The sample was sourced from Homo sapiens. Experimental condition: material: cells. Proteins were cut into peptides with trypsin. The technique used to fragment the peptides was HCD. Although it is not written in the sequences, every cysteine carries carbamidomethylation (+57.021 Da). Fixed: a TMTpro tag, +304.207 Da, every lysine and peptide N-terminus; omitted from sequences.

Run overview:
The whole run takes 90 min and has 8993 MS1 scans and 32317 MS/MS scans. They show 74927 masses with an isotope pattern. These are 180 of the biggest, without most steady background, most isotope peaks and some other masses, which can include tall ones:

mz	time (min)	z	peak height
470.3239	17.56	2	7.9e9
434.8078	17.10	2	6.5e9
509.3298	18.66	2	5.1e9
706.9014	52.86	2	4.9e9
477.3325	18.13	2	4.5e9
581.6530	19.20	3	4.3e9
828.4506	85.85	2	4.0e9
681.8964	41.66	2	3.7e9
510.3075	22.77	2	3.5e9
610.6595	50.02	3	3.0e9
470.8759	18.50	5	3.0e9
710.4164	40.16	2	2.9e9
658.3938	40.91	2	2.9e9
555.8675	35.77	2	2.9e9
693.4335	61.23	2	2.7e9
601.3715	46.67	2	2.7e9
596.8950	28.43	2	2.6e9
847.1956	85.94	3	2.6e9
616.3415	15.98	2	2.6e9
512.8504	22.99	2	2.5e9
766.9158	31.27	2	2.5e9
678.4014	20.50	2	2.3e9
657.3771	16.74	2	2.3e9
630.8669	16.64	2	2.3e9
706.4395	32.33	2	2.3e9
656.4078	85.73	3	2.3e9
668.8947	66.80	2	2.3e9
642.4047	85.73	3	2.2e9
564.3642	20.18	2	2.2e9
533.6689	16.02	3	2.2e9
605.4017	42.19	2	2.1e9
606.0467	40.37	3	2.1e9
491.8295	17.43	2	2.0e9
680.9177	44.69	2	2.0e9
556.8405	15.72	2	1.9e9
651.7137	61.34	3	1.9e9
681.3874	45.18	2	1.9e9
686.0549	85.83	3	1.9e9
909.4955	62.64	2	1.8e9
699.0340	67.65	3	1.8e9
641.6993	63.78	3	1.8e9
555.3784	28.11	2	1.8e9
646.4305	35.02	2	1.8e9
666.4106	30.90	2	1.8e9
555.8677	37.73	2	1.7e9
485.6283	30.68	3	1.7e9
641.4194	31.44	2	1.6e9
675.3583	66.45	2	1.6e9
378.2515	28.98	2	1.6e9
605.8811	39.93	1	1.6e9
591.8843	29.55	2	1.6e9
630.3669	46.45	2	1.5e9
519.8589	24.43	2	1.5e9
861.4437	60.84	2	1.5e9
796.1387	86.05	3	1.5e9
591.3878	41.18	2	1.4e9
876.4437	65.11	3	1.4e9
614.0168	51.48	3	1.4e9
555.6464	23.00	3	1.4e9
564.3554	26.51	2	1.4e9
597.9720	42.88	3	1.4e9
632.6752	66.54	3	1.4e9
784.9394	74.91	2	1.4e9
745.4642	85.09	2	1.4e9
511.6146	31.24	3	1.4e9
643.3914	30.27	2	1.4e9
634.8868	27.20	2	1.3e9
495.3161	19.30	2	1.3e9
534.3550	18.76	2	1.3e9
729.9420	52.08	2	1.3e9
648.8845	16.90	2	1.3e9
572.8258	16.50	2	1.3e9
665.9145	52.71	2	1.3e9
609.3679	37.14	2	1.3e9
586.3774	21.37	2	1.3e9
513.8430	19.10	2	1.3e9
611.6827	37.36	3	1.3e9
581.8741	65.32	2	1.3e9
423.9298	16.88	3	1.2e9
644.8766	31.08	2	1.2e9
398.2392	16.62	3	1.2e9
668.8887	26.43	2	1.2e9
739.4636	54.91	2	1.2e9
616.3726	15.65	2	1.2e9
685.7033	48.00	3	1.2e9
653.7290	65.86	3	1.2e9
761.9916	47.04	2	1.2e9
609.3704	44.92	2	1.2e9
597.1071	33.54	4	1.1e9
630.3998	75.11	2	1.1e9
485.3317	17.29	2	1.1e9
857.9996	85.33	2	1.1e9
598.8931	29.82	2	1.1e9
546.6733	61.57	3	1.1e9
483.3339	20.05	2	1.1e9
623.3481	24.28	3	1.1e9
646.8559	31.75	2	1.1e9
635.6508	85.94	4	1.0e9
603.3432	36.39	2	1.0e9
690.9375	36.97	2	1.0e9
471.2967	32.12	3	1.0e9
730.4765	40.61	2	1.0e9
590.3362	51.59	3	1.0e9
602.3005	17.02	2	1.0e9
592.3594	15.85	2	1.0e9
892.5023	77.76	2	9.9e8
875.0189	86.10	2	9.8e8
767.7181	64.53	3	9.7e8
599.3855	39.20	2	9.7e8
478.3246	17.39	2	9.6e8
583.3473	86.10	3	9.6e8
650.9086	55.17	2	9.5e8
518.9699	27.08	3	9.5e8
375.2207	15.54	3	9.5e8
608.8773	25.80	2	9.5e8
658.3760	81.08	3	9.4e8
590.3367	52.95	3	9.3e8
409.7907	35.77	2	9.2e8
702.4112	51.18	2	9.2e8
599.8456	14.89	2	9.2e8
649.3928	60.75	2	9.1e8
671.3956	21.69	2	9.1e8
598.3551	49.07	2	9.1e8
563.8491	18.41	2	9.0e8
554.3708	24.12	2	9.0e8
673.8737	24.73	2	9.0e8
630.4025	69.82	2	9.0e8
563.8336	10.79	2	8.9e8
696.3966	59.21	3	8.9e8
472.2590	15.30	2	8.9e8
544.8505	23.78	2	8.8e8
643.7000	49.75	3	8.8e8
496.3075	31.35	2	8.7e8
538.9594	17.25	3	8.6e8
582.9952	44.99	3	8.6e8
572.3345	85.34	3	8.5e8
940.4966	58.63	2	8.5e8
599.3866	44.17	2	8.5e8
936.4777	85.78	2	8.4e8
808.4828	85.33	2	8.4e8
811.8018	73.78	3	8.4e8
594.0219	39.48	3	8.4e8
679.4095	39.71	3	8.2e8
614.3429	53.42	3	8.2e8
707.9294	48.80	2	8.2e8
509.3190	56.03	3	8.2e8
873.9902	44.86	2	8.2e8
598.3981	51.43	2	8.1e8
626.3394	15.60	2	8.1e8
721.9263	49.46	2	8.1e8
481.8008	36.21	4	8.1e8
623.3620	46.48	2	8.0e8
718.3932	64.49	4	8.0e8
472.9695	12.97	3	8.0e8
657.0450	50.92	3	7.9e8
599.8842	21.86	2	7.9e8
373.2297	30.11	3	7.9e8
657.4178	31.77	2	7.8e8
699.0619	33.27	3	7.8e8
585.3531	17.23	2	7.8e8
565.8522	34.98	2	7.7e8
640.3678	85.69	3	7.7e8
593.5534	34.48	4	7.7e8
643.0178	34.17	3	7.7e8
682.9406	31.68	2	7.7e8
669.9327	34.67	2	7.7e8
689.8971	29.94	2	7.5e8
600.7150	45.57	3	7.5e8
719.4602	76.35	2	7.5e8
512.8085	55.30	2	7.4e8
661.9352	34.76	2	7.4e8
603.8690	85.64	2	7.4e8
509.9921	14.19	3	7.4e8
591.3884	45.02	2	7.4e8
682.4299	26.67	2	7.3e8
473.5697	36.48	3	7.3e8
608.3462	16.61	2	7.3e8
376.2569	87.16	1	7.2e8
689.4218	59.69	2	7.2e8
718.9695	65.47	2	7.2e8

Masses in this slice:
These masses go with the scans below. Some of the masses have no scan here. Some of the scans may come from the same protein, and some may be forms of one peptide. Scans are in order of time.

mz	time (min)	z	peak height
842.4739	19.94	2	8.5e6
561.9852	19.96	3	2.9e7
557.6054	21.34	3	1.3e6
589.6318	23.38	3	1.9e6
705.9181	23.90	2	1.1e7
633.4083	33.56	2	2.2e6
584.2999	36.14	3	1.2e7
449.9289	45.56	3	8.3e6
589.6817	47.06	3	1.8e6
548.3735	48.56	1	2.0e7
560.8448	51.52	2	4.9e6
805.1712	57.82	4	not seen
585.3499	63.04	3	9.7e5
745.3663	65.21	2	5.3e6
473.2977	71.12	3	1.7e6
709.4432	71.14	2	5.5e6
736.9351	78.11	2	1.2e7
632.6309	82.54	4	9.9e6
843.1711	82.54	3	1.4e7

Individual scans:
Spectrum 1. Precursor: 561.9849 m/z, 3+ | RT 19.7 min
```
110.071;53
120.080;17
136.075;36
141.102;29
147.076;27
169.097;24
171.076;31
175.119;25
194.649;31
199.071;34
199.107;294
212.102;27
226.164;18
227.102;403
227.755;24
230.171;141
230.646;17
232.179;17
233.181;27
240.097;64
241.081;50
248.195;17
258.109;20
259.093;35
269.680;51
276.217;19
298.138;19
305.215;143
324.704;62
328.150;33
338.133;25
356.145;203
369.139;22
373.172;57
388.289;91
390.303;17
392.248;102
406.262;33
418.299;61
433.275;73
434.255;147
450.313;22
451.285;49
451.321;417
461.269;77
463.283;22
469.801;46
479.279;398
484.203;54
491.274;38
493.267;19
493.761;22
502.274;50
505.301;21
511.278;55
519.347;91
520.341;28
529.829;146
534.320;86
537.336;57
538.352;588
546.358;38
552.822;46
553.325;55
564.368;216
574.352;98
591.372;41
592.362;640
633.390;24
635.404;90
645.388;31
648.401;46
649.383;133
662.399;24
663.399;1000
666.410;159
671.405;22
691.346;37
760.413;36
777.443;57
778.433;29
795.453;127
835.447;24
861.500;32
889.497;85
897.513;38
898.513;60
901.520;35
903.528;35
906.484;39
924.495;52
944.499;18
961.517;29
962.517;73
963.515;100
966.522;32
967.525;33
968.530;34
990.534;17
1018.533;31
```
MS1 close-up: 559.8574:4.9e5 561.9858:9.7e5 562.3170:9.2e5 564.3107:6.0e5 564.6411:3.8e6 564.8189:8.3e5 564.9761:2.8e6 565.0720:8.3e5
Top candidate: SSIAPEEQSK
Conf.: 99%
Assignments:
internal-AP-CO: 141.10
internal-AP: 169.10
internal-PE-CO: 199.11
y1++: 226.16
internal-PE: 227.10
internal-EQ-H2O: 240.10
internal-EE-H2O: 241.08
internal-EQ: 258.11
internal-EE: 259.09
y2++: 269.68
internal-APE: 298.14
intact tag: 305.22
y3-H2O++: 324.70
internal-PEE-H2O: 338.13
internal-PEE: 356.15
b1+: 392.25
a2+: 451.29
y1+: 451.32
b2-H2O+: 461.27
b2+: 479.28
internal-PEEQ: 484.20
y6-H2O++: 502.27
y6++: 511.28
y2-H2O+: 520.34
y2+: 538.35
a3+: 564.37
b3-H2O+: 574.35
b3+: 592.36
a4+: 635.40
b4-H2O+: 645.39
y3-H2O+: 648.40
y3-NH3+: 649.38
b4+: 663.40
y3+: 666.41
y4-H2O+: 777.44
y4-NH3+: 778.43
y4+: 795.45
a6+: 861.50
b6+: 889.50
y5-H2O+: 906.48
y5+: 924.50
b7+: 1018.53

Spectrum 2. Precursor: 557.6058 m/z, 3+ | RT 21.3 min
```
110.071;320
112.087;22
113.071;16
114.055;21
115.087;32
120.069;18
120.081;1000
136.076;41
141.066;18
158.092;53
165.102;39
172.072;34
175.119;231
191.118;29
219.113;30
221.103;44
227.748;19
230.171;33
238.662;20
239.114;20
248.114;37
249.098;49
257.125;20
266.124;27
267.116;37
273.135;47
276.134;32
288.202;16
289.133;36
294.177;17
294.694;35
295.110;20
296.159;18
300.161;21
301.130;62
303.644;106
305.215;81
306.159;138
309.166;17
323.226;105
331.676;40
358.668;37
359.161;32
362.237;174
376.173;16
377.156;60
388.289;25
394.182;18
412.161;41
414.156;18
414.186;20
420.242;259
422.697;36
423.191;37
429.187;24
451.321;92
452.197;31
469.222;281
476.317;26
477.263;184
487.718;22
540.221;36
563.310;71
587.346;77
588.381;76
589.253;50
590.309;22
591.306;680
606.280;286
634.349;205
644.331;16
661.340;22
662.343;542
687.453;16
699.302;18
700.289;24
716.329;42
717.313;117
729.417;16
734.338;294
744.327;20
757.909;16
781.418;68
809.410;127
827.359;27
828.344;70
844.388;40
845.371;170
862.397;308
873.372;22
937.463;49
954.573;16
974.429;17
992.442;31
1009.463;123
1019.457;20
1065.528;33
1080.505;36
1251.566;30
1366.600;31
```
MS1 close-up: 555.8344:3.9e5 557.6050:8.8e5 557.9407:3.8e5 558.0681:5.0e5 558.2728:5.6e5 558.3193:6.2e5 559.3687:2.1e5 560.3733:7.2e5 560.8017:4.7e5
Top candidate: N[Deamidated]GNAFQQHYMR
Conf.: 99%
Assignments:
immonium H: 110.07
immonium R-NH3: 112.09
immonium F: 120.08
immonium Y: 136.08
y1-NH3+: 158.09
internal-GN: 172.07
y1+: 175.12
internal-AF-CO: 191.12
internal-AF: 219.11
internal-QQ: 257.13
internal-QH: 266.12
internal-YM-CO: 267.12
internal-HY-CO: 273.14
internal-FQ: 276.13
y2-NH3+: 289.13
internal-YM: 295.11
internal-HY: 301.13
y4++: 303.64
intact tag: 305.22
y2+: 306.16
y5-NH3++: 359.16
internal-QQH: 394.18
b1+: 420.24
y6-NH3++: 423.19
internal-QHY: 429.19
y3-NH3+: 452.20
y3+: 469.22
b2+: 477.26
a3+: 563.31
y4-NH3+: 589.25
b3+: 591.31
y4+: 606.28
a4+: 634.35
b4-H2O+: 644.33
b4+: 662.34
y5-NH3+: 717.31
y5+: 734.34
a5+: 781.42
b5+: 809.41
y6-NH3+: 845.37
y6+: 862.40
b6+: 937.46
y7-NH3+: 992.44
y7+: 1009.46
b7+: 1065.53
y8+: 1080.51
y10+: 1251.57

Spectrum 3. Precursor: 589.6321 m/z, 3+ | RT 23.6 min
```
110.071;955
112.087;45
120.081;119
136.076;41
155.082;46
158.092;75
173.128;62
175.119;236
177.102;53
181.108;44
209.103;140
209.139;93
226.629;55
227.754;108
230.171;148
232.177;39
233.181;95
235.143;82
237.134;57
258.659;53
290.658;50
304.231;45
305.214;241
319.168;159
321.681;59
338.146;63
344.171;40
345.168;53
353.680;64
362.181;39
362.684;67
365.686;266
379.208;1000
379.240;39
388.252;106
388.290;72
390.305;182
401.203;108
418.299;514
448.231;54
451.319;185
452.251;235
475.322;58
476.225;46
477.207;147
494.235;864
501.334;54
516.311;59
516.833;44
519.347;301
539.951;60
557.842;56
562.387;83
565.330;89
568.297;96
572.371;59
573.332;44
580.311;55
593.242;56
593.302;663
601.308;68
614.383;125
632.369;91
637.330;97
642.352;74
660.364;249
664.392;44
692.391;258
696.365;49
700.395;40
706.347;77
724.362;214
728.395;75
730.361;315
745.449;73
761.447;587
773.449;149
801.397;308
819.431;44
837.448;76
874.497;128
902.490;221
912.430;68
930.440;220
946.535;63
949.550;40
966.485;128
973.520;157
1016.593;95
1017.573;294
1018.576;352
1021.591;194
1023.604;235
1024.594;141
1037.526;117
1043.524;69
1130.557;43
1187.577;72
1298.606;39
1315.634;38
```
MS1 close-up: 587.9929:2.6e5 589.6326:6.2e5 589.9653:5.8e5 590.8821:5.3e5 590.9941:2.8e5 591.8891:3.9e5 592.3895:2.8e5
Top candidate: M[Oxidation]QGSLEAHVN[Deamidated]GFR
Conf.: 99%
Assignments:
immonium H: 110.07
immonium R-NH3: 112.09
immonium F: 120.08
y1-NH3+: 158.09
y1+: 175.12
internal-AH-CO: 181.11
internal-AH: 209.10
internal-HV-CO: 209.14
internal-HV: 237.13
intact tag: 305.21
internal-EAH: 338.15
y3-NH3+: 362.18
y6++: 365.69
y3+: 379.21
y7++: 401.20
b1+: 452.25
y4-H2O+: 476.23
y4-NH3+: 477.21
y4+: 494.24
b2-CH4SO+: 516.31
p-CH4SO+++: 568.30
b3-CH4SO+: 573.33
b2+: 580.31
y5+: 593.30
b3+: 637.33
b4-CH4SO+: 660.36
a4+: 696.37
b4-H2O+: 706.35
b4+: 724.36
y6+: 730.36
b5-CH4SO+: 773.45
y7+: 801.40
b5-H2O+: 819.43
b5+: 837.45
b6-CH4SO+: 902.49
y8-H2O+: 912.43
y8+: 930.44
b6+: 966.49
b7-CH4SO+: 973.52
b7+: 1037.53
y9+: 1043.52
y10+: 1130.56
y11+: 1187.58
y12-NH3+: 1298.61
y12+: 1315.63

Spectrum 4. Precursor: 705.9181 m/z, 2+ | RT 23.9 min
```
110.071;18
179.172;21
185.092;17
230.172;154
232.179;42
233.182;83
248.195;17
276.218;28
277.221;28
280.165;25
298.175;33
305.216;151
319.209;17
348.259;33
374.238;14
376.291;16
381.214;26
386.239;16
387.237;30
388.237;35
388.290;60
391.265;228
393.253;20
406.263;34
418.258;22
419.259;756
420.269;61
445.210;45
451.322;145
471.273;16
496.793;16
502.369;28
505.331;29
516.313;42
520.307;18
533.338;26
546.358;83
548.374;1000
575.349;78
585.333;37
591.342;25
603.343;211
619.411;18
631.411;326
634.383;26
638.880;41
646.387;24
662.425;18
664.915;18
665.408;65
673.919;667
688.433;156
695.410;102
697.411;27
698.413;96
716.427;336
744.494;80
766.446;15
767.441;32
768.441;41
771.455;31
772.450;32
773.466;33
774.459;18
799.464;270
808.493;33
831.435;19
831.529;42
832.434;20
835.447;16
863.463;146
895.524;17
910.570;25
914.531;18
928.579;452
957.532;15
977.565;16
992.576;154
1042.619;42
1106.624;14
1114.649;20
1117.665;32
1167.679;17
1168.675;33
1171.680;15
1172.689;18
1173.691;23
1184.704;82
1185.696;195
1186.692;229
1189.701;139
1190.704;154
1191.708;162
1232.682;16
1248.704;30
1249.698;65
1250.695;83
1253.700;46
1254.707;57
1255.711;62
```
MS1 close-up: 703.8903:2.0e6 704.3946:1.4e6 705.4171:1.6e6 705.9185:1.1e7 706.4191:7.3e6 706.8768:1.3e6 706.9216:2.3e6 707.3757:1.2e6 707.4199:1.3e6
Top candidate: NPSLM[Oxidation]PK
Conf.: 99%
Assignments:
internal-PSL-H2O: 280.17
internal-PSL: 298.18
intact tag: 305.22
a1+: 391.27
b1+: 419.26
internal-PSLM[Oxidation]: 445.21
y1+: 451.32
y6++: 496.79
b2+: 516.31
y2+: 548.37
a3+: 575.35
b3-H2O+: 585.33
b3+: 603.34
y3-CH4SO+: 631.41
p-CH4SO++: 673.92
a4+: 688.43
y3+: 695.41
p-NH3++: 697.41
b4-H2O+: 698.41
b4+: 716.43
y4-CH4SO+: 744.49
b5-CH4SO+: 799.46
y4+: 808.49
y5-CH4SO+: 831.53
b5+: 863.46
y5+: 895.52
y6-CH4SO+: 928.58
y6+: 992.58

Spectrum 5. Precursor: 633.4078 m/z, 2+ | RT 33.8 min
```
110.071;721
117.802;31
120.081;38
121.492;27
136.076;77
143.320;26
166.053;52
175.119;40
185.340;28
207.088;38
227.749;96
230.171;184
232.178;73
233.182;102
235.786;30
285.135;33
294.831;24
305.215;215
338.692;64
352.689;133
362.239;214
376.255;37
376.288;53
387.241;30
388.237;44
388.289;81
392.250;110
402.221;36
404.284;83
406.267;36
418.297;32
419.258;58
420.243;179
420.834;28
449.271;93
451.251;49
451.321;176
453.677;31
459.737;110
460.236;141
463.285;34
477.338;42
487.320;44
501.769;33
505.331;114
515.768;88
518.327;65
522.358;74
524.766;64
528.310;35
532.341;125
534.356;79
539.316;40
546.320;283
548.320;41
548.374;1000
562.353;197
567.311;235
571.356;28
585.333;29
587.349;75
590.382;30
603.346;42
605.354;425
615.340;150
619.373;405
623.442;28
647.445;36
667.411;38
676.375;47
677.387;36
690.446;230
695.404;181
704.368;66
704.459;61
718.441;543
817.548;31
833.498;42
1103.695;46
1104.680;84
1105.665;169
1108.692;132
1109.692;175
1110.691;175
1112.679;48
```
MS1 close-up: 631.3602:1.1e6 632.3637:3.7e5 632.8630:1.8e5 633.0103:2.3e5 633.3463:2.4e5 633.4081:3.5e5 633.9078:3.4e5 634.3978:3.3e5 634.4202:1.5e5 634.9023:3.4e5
Top candidate: GSLGVPK
Conf.: 99%
Assignments:
intact tag: 305.22
b1+: 362.24
b2+: 449.27
y1+: 451.32
a3+: 534.36
y2+: 548.37
b3+: 562.35
b4+: 619.37
y3+: 647.45
a5+: 690.45
y4+: 704.46
b5+: 718.44
y5+: 817.55

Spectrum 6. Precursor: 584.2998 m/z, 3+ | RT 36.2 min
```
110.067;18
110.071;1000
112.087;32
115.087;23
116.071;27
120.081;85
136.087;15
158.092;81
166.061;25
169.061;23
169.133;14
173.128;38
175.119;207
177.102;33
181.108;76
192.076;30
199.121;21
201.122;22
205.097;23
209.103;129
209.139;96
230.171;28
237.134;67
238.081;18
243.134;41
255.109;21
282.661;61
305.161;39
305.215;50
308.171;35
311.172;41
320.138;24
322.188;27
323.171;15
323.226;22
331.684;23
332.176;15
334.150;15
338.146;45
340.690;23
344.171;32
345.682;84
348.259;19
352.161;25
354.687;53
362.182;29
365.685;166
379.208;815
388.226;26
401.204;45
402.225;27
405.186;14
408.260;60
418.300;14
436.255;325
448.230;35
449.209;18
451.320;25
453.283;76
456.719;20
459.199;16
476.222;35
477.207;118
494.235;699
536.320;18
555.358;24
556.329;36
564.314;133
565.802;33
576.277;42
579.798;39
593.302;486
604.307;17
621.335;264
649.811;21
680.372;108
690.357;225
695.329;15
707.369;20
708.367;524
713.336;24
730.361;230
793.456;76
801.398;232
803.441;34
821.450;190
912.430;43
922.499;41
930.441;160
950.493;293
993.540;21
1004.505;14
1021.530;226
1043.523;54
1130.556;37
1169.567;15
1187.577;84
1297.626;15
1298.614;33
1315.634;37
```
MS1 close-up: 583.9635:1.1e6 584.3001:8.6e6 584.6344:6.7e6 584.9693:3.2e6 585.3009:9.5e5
Relative to scan 3, the neutral mass is about 16.00 Da lighter. Recurring here: scan 3's y6++, y7+, y7++, y8+, y9+, y10+, y11+ and y12+. Moved by the same mass: that scan's b1+ to 436.26, b2+ to 564.31, b3+ to 621.34, b4+ to 708.37, b5+ to 821.45.
Top candidate: MQGSLEAHVN[Deamidated]GFR
Conf.: 99%
Assignments:
immonium H: 110.07
immonium R-NH3: 112.09
immonium F: 120.08
y1-NH3+: 158.09
internal-SL-CO: 173.13
y1+: 175.12
internal-GF-CO: 177.10
internal-AH-CO: 181.11
internal-SL: 201.12
internal-GF: 205.10
internal-AH: 209.10
internal-HV-CO: 209.14
internal-HV: 237.13
internal-LE: 243.13
y2-NH3+: 305.16
intact tag: 305.22
internal-AHV: 308.17
y2+: 322.19
internal-EAH: 338.15
internal-HVN[Deamidated]: 352.16
y3-NH3+: 362.18
y6++: 365.69
y3+: 379.21
y7++: 401.20
a1+: 408.26
b1+: 436.26
y8-H2O++: 456.72
y4-H2O+: 476.22
y4-NH3+: 477.21
y4+: 494.24
a2+: 536.32
b2+: 564.31
y5-NH3+: 576.28
b8++: 579.80
y5+: 593.30
b3-NH3+: 604.31
b3+: 621.34
y12-NH3++: 649.81
a4+: 680.37
b4-H2O+: 690.36
b4+: 708.37
y6-NH3+: 713.34
y6+: 730.36
a5+: 793.46
y7+: 801.40
b5-H2O+: 803.44
b5+: 821.45
y8-H2O+: 912.43
a6+: 922.50
y8+: 930.44
b6+: 950.49
a7+: 993.54
b7-NH3+: 1004.51
b7+: 1021.53
y9+: 1043.52
y10+: 1130.56
y11-H2O+: 1169.57
y11+: 1187.58
y12-H2O+: 1297.63
y12-NH3+: 1298.61
y12+: 1315.63

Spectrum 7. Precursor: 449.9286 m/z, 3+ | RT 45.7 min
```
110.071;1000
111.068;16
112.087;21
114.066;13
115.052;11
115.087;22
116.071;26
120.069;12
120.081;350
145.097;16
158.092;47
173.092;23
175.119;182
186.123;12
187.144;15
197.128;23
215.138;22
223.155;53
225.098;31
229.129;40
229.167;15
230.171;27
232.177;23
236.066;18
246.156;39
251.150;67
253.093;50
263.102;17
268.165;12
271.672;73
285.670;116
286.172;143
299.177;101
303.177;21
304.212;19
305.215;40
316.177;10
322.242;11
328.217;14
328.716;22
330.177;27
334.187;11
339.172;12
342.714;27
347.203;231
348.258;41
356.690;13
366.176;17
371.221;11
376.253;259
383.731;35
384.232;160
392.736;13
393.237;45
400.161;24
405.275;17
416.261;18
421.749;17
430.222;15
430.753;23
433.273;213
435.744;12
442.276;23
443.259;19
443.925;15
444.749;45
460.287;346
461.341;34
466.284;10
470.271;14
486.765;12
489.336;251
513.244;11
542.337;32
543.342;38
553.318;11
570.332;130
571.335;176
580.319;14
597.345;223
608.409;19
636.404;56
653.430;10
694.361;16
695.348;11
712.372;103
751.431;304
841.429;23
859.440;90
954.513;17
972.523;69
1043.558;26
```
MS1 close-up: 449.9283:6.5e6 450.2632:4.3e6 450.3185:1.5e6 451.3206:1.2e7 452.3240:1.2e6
Top candidate: ALFDHLTAR
Conf.: 99%
Assignments:
immonium H: 110.07
immonium R-NH3: 112.09
immonium F: 120.08
internal-TA-CO: 145.10
y1-NH3+: 158.09
internal-TA: 173.09
y1+: 175.12
internal-LT-CO: 187.14
internal-LT-H2O: 197.13
internal-LT: 215.14
internal-HL-CO: 223.16
internal-DH-CO: 225.10
y2-NH3+: 229.13
y2+: 246.16
internal-HL: 251.15
internal-DH: 253.09
internal-FD: 263.10
y5++: 299.18
intact tag: 305.22
y3-NH3+: 330.18
y3+: 347.20
a1+: 348.26
y6++: 356.69
internal-DHL: 366.18
b1+: 376.25
internal-FDH: 400.16
y7++: 430.22
b5-H2O++: 435.74
y4-H2O+: 442.28
y4-NH3+: 443.26
p-H2O+++: 443.93
b5++: 444.75
y4+: 460.29
a2+: 461.34
y8++: 486.77
b2+: 489.34
internal-LFDH: 513.24
y5-NH3+: 580.32
y5+: 597.35
a3+: 608.41
b3+: 636.40
y6-H2O+: 694.36
y6-NH3+: 695.35
y6+: 712.37
b4+: 751.43
y7-H2O+: 841.43
y7+: 859.44
y8-H2O+: 954.51
y8+: 972.52

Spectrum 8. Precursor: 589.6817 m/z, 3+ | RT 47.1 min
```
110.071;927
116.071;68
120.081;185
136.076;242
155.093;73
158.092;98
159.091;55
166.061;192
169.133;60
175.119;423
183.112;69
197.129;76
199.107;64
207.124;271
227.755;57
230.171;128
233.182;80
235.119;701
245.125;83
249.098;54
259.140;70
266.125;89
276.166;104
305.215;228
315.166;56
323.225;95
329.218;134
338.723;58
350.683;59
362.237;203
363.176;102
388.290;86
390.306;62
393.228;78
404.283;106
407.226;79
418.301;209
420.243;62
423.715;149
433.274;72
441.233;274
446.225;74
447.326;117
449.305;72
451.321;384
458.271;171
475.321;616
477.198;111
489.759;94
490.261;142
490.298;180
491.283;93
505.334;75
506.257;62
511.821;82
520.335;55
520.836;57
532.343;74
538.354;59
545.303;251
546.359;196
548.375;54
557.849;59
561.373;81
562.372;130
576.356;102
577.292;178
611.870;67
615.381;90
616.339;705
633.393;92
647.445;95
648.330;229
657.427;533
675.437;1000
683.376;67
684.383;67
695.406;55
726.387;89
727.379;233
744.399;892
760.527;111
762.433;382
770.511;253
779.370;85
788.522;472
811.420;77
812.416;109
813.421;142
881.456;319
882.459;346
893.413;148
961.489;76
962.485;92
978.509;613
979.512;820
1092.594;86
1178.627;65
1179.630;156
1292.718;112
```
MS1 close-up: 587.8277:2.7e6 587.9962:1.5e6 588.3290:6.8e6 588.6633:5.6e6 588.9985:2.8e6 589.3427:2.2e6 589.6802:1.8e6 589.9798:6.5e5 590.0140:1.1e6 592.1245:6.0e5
Top candidate: GILSLPHQASPVSR isolated at M+1
Conf.: 99%
Assignments:
immonium H: 110.07
y1-NH3+: 158.09
internal-PV-CO: 169.13
y1+: 175.12
internal-PV: 197.13
internal-PH-CO: 207.12
internal-PH: 235.12
y2-NH3+: 245.13
internal-HQ: 266.13
intact tag: 305.22
b1+: 362.24
internal-PHQ: 363.18
y8++: 441.23
a2+: 447.33
y4+: 458.27
b2+: 475.32
y9++: 489.76
y9++ isotope: 490.26
b7++: 511.82
y5+: 545.30
y6+: 616.34
a4+: 647.45
b4-H2O+: 657.43
b4+: 675.44
y7-H2O+: 726.39
y7-NH3+: 727.38
y7+: 744.40
a5+: 760.53
b5-H2O+: 770.51
b5+: 788.52
y8+: 881.46
y8+ isotope: 882.46
y9-NH3+: 961.49
y9-NH3+ isotope: 962.49
y9+: 978.51
y9+ isotope: 979.51
y11+: 1178.63
y11+ isotope: 1179.63

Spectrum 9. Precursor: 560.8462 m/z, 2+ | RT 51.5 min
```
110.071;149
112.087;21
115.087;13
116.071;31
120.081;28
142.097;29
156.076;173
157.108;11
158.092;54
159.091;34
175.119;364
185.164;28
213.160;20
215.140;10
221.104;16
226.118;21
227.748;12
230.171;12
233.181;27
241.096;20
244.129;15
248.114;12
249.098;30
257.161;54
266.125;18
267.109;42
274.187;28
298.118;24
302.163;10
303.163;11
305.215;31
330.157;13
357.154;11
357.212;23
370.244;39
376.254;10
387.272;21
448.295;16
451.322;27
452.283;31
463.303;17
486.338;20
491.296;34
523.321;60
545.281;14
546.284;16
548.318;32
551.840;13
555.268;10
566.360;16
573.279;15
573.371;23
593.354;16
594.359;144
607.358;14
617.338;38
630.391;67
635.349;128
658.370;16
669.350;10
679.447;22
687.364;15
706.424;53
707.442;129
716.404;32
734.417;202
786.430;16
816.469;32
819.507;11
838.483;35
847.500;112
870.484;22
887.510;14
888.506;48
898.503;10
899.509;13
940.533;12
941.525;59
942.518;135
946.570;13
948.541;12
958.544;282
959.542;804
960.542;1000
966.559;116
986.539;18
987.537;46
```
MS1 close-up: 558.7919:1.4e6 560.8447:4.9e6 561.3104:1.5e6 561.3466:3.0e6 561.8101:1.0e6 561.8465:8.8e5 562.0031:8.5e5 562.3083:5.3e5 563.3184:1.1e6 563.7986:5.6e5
Top candidate: IGCVLVR
Conf.: 30%
Assignments:
immonium R-NH3: 112.09
y1-H2O+: 157.11
y1-NH3+: 158.09
y1+: 175.12
y2-NH3+: 257.16
y2+: 274.19
intact tag: 305.22
y3-NH3+: 370.24
y3+: 387.27
y4+: 486.34
p-H2O++: 551.84
a3+: 607.36
b3-H2O+: 617.34
b3+: 635.35
a4+: 706.42
b4-H2O+: 716.40
b4+: 734.42
a5+: 819.51
b5+: 847.50
b6+: 946.57

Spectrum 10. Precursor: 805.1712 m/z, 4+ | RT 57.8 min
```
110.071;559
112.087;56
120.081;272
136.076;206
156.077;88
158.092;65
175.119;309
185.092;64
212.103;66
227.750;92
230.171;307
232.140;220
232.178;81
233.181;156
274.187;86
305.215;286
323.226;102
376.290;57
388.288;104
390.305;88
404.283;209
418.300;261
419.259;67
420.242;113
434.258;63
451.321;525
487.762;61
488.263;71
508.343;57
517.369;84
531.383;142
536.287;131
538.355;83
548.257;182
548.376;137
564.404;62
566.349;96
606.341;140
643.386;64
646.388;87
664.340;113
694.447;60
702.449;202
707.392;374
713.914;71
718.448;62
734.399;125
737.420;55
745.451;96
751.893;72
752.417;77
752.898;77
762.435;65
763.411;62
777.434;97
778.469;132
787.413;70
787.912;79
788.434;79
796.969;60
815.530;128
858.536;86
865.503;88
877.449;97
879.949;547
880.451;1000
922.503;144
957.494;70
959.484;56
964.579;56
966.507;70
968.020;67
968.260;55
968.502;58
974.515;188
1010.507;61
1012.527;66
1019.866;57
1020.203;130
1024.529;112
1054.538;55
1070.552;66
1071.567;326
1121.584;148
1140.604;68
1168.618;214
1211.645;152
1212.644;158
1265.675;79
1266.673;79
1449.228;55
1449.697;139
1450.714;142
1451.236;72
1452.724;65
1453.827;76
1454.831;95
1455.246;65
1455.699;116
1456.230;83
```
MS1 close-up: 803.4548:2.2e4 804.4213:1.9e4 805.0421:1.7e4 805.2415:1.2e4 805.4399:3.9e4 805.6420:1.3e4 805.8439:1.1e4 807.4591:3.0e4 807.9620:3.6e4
Top candidate: LTMSAGGFAAPGHAAGGPPPPPPPLGPHSNR
Conf.: 90%
Assignments:
immonium H: 110.07
immonium R-NH3: 112.09
immonium F: 120.08
y1-NH3+: 158.09
y1+: 175.12
internal-GGP: 212.10
intact tag: 305.22
a1+: 390.31
b1+: 418.30
y9++: 487.76
y9++ isotope: 488.26
y10++: 536.29
b4+: 737.42
b13++: 751.89
b14++: 787.41
b14++ isotope: 787.91
b17++: 879.95
b17++ isotope: 880.45
b7+: 922.50
y9-NH3+: 957.49
y9+: 974.52
y10-NH3+: 1054.54
y10+: 1071.57
b9+: 1140.60
y11+: 1168.62
b10+: 1211.65
b10+ isotope: 1212.64
y12+: 1265.68
y12+ isotope: 1266.67

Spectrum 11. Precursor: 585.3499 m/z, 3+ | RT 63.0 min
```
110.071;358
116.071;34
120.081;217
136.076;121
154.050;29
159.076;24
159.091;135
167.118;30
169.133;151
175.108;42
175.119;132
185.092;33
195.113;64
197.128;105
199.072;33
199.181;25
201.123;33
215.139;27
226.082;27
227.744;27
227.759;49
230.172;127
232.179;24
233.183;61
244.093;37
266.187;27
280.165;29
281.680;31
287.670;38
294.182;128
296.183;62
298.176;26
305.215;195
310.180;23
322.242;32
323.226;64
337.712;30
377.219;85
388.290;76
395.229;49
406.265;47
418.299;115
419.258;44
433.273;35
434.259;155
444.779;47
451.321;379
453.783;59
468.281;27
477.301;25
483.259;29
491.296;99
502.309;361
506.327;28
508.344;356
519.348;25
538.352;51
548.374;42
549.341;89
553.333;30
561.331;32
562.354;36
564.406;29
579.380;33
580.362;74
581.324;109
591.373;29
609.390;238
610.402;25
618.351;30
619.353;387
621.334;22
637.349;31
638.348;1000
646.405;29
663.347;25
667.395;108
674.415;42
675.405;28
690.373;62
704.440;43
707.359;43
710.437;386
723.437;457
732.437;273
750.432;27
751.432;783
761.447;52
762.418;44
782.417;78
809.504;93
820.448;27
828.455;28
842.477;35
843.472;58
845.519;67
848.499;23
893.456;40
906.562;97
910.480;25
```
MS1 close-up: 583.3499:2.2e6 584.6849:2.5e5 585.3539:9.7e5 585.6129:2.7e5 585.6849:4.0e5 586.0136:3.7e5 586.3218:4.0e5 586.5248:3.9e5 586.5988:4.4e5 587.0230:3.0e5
Top candidate: EFGIPPVTTGK
Conf.: 99%
Assignments:
immonium F: 120.08
internal-TG: 159.08
internal-PP-CO: 167.12
internal-PV-CO: 169.13
internal-PP: 195.11
internal-PV: 197.13
internal-VT: 201.12
internal-PVT-H2O: 280.17
internal-PPV: 294.18
internal-PVT: 298.18
intact tag: 305.22
internal-PPVT: 395.23
a1+: 406.27
b1+: 434.26
y6-H2O++: 444.78
y1+: 451.32
y6++: 453.78
y7++: 502.31
y2+: 508.34
a2+: 553.33
b2+: 581.32
y3-H2O+: 591.37
y3+: 609.39
b3+: 638.35
y4+: 710.44
a4+: 723.44
b4+: 751.43
y5+: 809.50
y6+: 906.56

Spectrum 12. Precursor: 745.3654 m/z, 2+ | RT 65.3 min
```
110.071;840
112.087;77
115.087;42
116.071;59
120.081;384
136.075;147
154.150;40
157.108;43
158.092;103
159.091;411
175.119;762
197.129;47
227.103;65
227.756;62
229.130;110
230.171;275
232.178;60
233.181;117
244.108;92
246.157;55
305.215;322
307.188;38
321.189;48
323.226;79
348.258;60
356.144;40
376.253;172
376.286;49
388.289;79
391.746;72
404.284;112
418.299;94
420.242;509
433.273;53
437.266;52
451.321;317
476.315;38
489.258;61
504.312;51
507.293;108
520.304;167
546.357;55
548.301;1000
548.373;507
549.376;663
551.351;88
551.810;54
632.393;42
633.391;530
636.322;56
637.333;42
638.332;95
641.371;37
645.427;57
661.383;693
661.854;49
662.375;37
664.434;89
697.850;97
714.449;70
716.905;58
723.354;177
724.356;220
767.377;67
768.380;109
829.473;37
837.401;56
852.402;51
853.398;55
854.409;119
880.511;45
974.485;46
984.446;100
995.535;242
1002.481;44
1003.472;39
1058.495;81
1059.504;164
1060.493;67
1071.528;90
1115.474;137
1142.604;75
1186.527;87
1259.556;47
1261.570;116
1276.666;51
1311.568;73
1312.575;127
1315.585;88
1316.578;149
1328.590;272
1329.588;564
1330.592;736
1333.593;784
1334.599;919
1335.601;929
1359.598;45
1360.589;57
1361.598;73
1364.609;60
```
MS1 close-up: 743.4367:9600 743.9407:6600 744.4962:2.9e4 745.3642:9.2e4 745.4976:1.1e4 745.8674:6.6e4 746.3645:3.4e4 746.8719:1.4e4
Top candidate: AMMESFGWAR
Conf.: 99%
Assignments:
immonium R-NH3: 112.09
immonium F: 120.08
y1-H2O+: 157.11
y1-NH3+: 158.09
immonium W: 159.09
y1+: 175.12
y2-NH3+: 229.13
y2+: 246.16
intact tag: 305.22
a1+: 348.26
b1+: 376.25
y4+: 489.26
b2+: 507.29
y5+: 636.32
b3+: 638.33
y6+: 723.35
b4+: 767.38
y7+: 852.40
y7+ isotope: 853.40
b5+: 854.41
b7+: 1058.50

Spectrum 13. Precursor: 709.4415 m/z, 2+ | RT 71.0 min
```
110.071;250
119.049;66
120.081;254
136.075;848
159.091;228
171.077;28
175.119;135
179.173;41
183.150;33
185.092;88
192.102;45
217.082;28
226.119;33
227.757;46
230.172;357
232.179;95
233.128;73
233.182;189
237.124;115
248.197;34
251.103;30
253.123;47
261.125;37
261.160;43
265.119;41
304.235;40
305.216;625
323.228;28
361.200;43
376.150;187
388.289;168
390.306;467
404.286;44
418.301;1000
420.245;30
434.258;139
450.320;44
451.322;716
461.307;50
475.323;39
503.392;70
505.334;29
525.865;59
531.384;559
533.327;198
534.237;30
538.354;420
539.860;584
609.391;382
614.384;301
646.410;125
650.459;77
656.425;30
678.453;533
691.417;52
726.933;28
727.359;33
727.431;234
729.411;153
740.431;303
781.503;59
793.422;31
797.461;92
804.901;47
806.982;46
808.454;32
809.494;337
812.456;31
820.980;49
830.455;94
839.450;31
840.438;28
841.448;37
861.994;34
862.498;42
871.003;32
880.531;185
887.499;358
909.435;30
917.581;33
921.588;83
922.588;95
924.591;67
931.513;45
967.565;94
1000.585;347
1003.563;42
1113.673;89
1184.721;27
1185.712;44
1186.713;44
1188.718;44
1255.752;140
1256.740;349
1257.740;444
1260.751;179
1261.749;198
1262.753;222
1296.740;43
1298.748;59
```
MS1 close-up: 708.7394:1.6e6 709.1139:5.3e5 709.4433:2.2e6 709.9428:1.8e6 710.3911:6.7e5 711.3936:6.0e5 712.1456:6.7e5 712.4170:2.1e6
Top candidate: IIFMASK
Conf.: 99%
Assignments:
immonium F: 120.08
intact tag: 305.22
a1+: 390.31
b1+: 418.30
y1+: 451.32
a2+: 503.39
b2+: 531.38
y2+: 538.35
y3+: 609.39
a3+: 650.46
b3+: 678.45
y4+: 740.43
a4+: 781.50
b4+: 809.49
b5+: 880.53
y5+: 887.50
b6+: 967.57
y6+: 1000.59

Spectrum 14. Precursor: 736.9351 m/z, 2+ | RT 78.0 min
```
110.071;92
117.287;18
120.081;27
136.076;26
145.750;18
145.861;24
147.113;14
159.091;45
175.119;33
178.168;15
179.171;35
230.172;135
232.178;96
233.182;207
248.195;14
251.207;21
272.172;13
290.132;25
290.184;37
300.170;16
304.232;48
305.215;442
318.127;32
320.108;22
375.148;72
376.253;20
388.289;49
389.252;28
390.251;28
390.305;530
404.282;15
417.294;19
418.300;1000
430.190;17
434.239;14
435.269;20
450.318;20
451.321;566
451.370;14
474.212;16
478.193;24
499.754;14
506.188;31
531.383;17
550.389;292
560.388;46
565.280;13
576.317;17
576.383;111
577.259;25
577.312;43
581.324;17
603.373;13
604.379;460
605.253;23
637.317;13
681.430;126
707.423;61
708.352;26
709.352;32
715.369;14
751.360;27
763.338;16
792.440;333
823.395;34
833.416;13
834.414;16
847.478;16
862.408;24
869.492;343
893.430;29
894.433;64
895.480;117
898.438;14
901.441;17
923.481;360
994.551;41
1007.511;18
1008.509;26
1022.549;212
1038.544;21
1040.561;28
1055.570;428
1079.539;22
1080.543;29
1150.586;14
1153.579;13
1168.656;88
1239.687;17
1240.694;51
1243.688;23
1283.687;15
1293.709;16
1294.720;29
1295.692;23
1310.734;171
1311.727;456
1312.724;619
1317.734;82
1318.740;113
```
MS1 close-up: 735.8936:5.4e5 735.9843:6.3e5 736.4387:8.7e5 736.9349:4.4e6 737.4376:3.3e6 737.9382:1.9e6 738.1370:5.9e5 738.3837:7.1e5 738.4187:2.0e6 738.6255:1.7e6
Top candidate: IWMGMVK
Conf.: 90%
Assignments:
immonium W: 159.09
internal-WM-CO: 290.13
intact tag: 305.22
internal-WM: 318.13
internal-MGM: 320.11
internal-WMG: 375.15
a1+: 390.31
b1+: 418.30
y1+: 451.32
internal-WMGM: 506.19
y2+: 550.39
a2+: 576.38
b2+: 604.38
y3+: 681.43
a3+: 707.42
b4+: 792.44
y5+: 869.49
b5+: 923.48
a6+: 994.55
b6+: 1022.55
y6-NH3+: 1038.54
y6+: 1055.57

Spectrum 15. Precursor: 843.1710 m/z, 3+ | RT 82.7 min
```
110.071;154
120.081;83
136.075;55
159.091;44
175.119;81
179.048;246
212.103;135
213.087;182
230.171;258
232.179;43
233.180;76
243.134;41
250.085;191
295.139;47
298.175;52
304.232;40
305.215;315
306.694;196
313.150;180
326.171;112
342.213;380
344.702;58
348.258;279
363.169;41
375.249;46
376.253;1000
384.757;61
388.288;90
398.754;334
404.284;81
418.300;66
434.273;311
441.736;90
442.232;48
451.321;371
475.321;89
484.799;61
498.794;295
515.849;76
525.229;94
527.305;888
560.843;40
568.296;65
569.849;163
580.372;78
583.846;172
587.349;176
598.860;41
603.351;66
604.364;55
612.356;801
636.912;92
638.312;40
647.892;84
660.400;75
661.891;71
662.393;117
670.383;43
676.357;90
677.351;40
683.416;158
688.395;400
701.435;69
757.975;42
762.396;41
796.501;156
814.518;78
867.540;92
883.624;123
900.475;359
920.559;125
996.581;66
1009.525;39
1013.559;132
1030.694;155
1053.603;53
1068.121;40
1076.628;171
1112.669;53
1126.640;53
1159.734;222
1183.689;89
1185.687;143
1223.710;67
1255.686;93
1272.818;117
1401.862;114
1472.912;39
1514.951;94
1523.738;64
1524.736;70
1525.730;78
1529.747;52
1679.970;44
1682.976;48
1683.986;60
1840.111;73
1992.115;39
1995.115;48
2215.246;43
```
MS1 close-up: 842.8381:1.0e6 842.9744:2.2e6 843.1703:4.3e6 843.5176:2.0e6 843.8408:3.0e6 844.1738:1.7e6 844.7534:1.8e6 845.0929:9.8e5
Top candidate: APNTPDILEIEFKK
Conf.: 99%
Assignments:
immonium F: 120.08
internal-PNT-H2O: 295.14
intact tag: 305.22
internal-PNT: 313.15
internal-PDI: 326.17
a1+: 348.26
b1+: 376.25
y1+: 451.32
y3++: 515.85
internal-PNTPD: 525.23
internal-PDILE: 568.30
y4++: 580.37
b3+: 587.35
y5++: 636.91
internal-PNTPDI: 638.31
a4+: 660.40
b4-H2O+: 670.38
b4+: 688.40
y6++: 701.44
y7++: 757.98
y8++: 814.52
y2+: 883.62
b6+: 900.48
y10++: 920.56
b7+: 1013.56
y3+: 1030.69
y13-NH3++: 1068.12
y13++: 1076.63
b8+: 1126.64
y4+: 1159.73
b9+: 1255.69
y5+: 1272.82
y6+: 1401.86
y7+: 1514.95
y10+: 1840.11

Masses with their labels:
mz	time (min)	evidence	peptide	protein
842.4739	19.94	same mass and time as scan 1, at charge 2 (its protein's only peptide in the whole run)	SSIAPEEQSK	LIN28B (rests on one peptide)
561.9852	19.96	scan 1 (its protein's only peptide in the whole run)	SSIAPEEQSK	LIN28B (rests on one peptide)
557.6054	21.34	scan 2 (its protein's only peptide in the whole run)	N[Deamidated]GNAFQQHYMR	POGZ (rests on one peptide)
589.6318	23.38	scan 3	M[Oxidation]QGSLEAHVN[Deamidated]GFR	SUPT16H
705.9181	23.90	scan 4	NPSLM[Oxidation]PK	SUPT16H
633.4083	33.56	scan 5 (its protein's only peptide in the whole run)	GSLGVPK	ZFYVE26 (rests on one peptide)
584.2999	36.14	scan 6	MQGSLEAHVN[Deamidated]GFR	SUPT16H
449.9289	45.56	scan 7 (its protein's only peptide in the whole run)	ALFDHLTAR	GDPD1 (rests on one peptide)
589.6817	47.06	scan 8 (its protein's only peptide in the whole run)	GILSLPHQASPVSR isolated at M+1	PIAS1 (rests on one peptide)
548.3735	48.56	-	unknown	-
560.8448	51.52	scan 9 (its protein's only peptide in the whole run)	IGCVLVR (only a guess)	ACKR2, if the peptide is right (rests on one peptide)
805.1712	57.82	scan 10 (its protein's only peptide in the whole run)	LTMSAGGFAAPGHAAGGPPPPPPPLGPHSNR	IRF2BPL (rests on one peptide)
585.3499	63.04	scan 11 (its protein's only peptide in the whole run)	EFGIPPVTTGK	MICAL2 (rests on one peptide)
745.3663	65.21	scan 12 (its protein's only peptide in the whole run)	AMMESFGWAR	ABHD4 (rests on one peptide)
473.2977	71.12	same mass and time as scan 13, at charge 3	IIFMASK	SUPT16H
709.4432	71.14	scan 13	IIFMASK	SUPT16H
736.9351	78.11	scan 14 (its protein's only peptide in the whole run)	IWMGMVK	CPT1A (rests on one peptide)
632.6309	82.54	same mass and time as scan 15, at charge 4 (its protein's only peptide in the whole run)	APNTPDILEIEFKK	ASS1 (rests on one peptide)
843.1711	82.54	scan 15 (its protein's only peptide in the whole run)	APNTPDILEIEFKK	ASS1 (rests on one peptide)

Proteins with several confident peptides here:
- Scans 3, 4, 6 and 13: 3 peptides of FACT complex subunit SPT16 (SUPT16H, Q9Y5B9). These scans cover residues 73-79, 514-520 and 676-688 of its 1047 residues.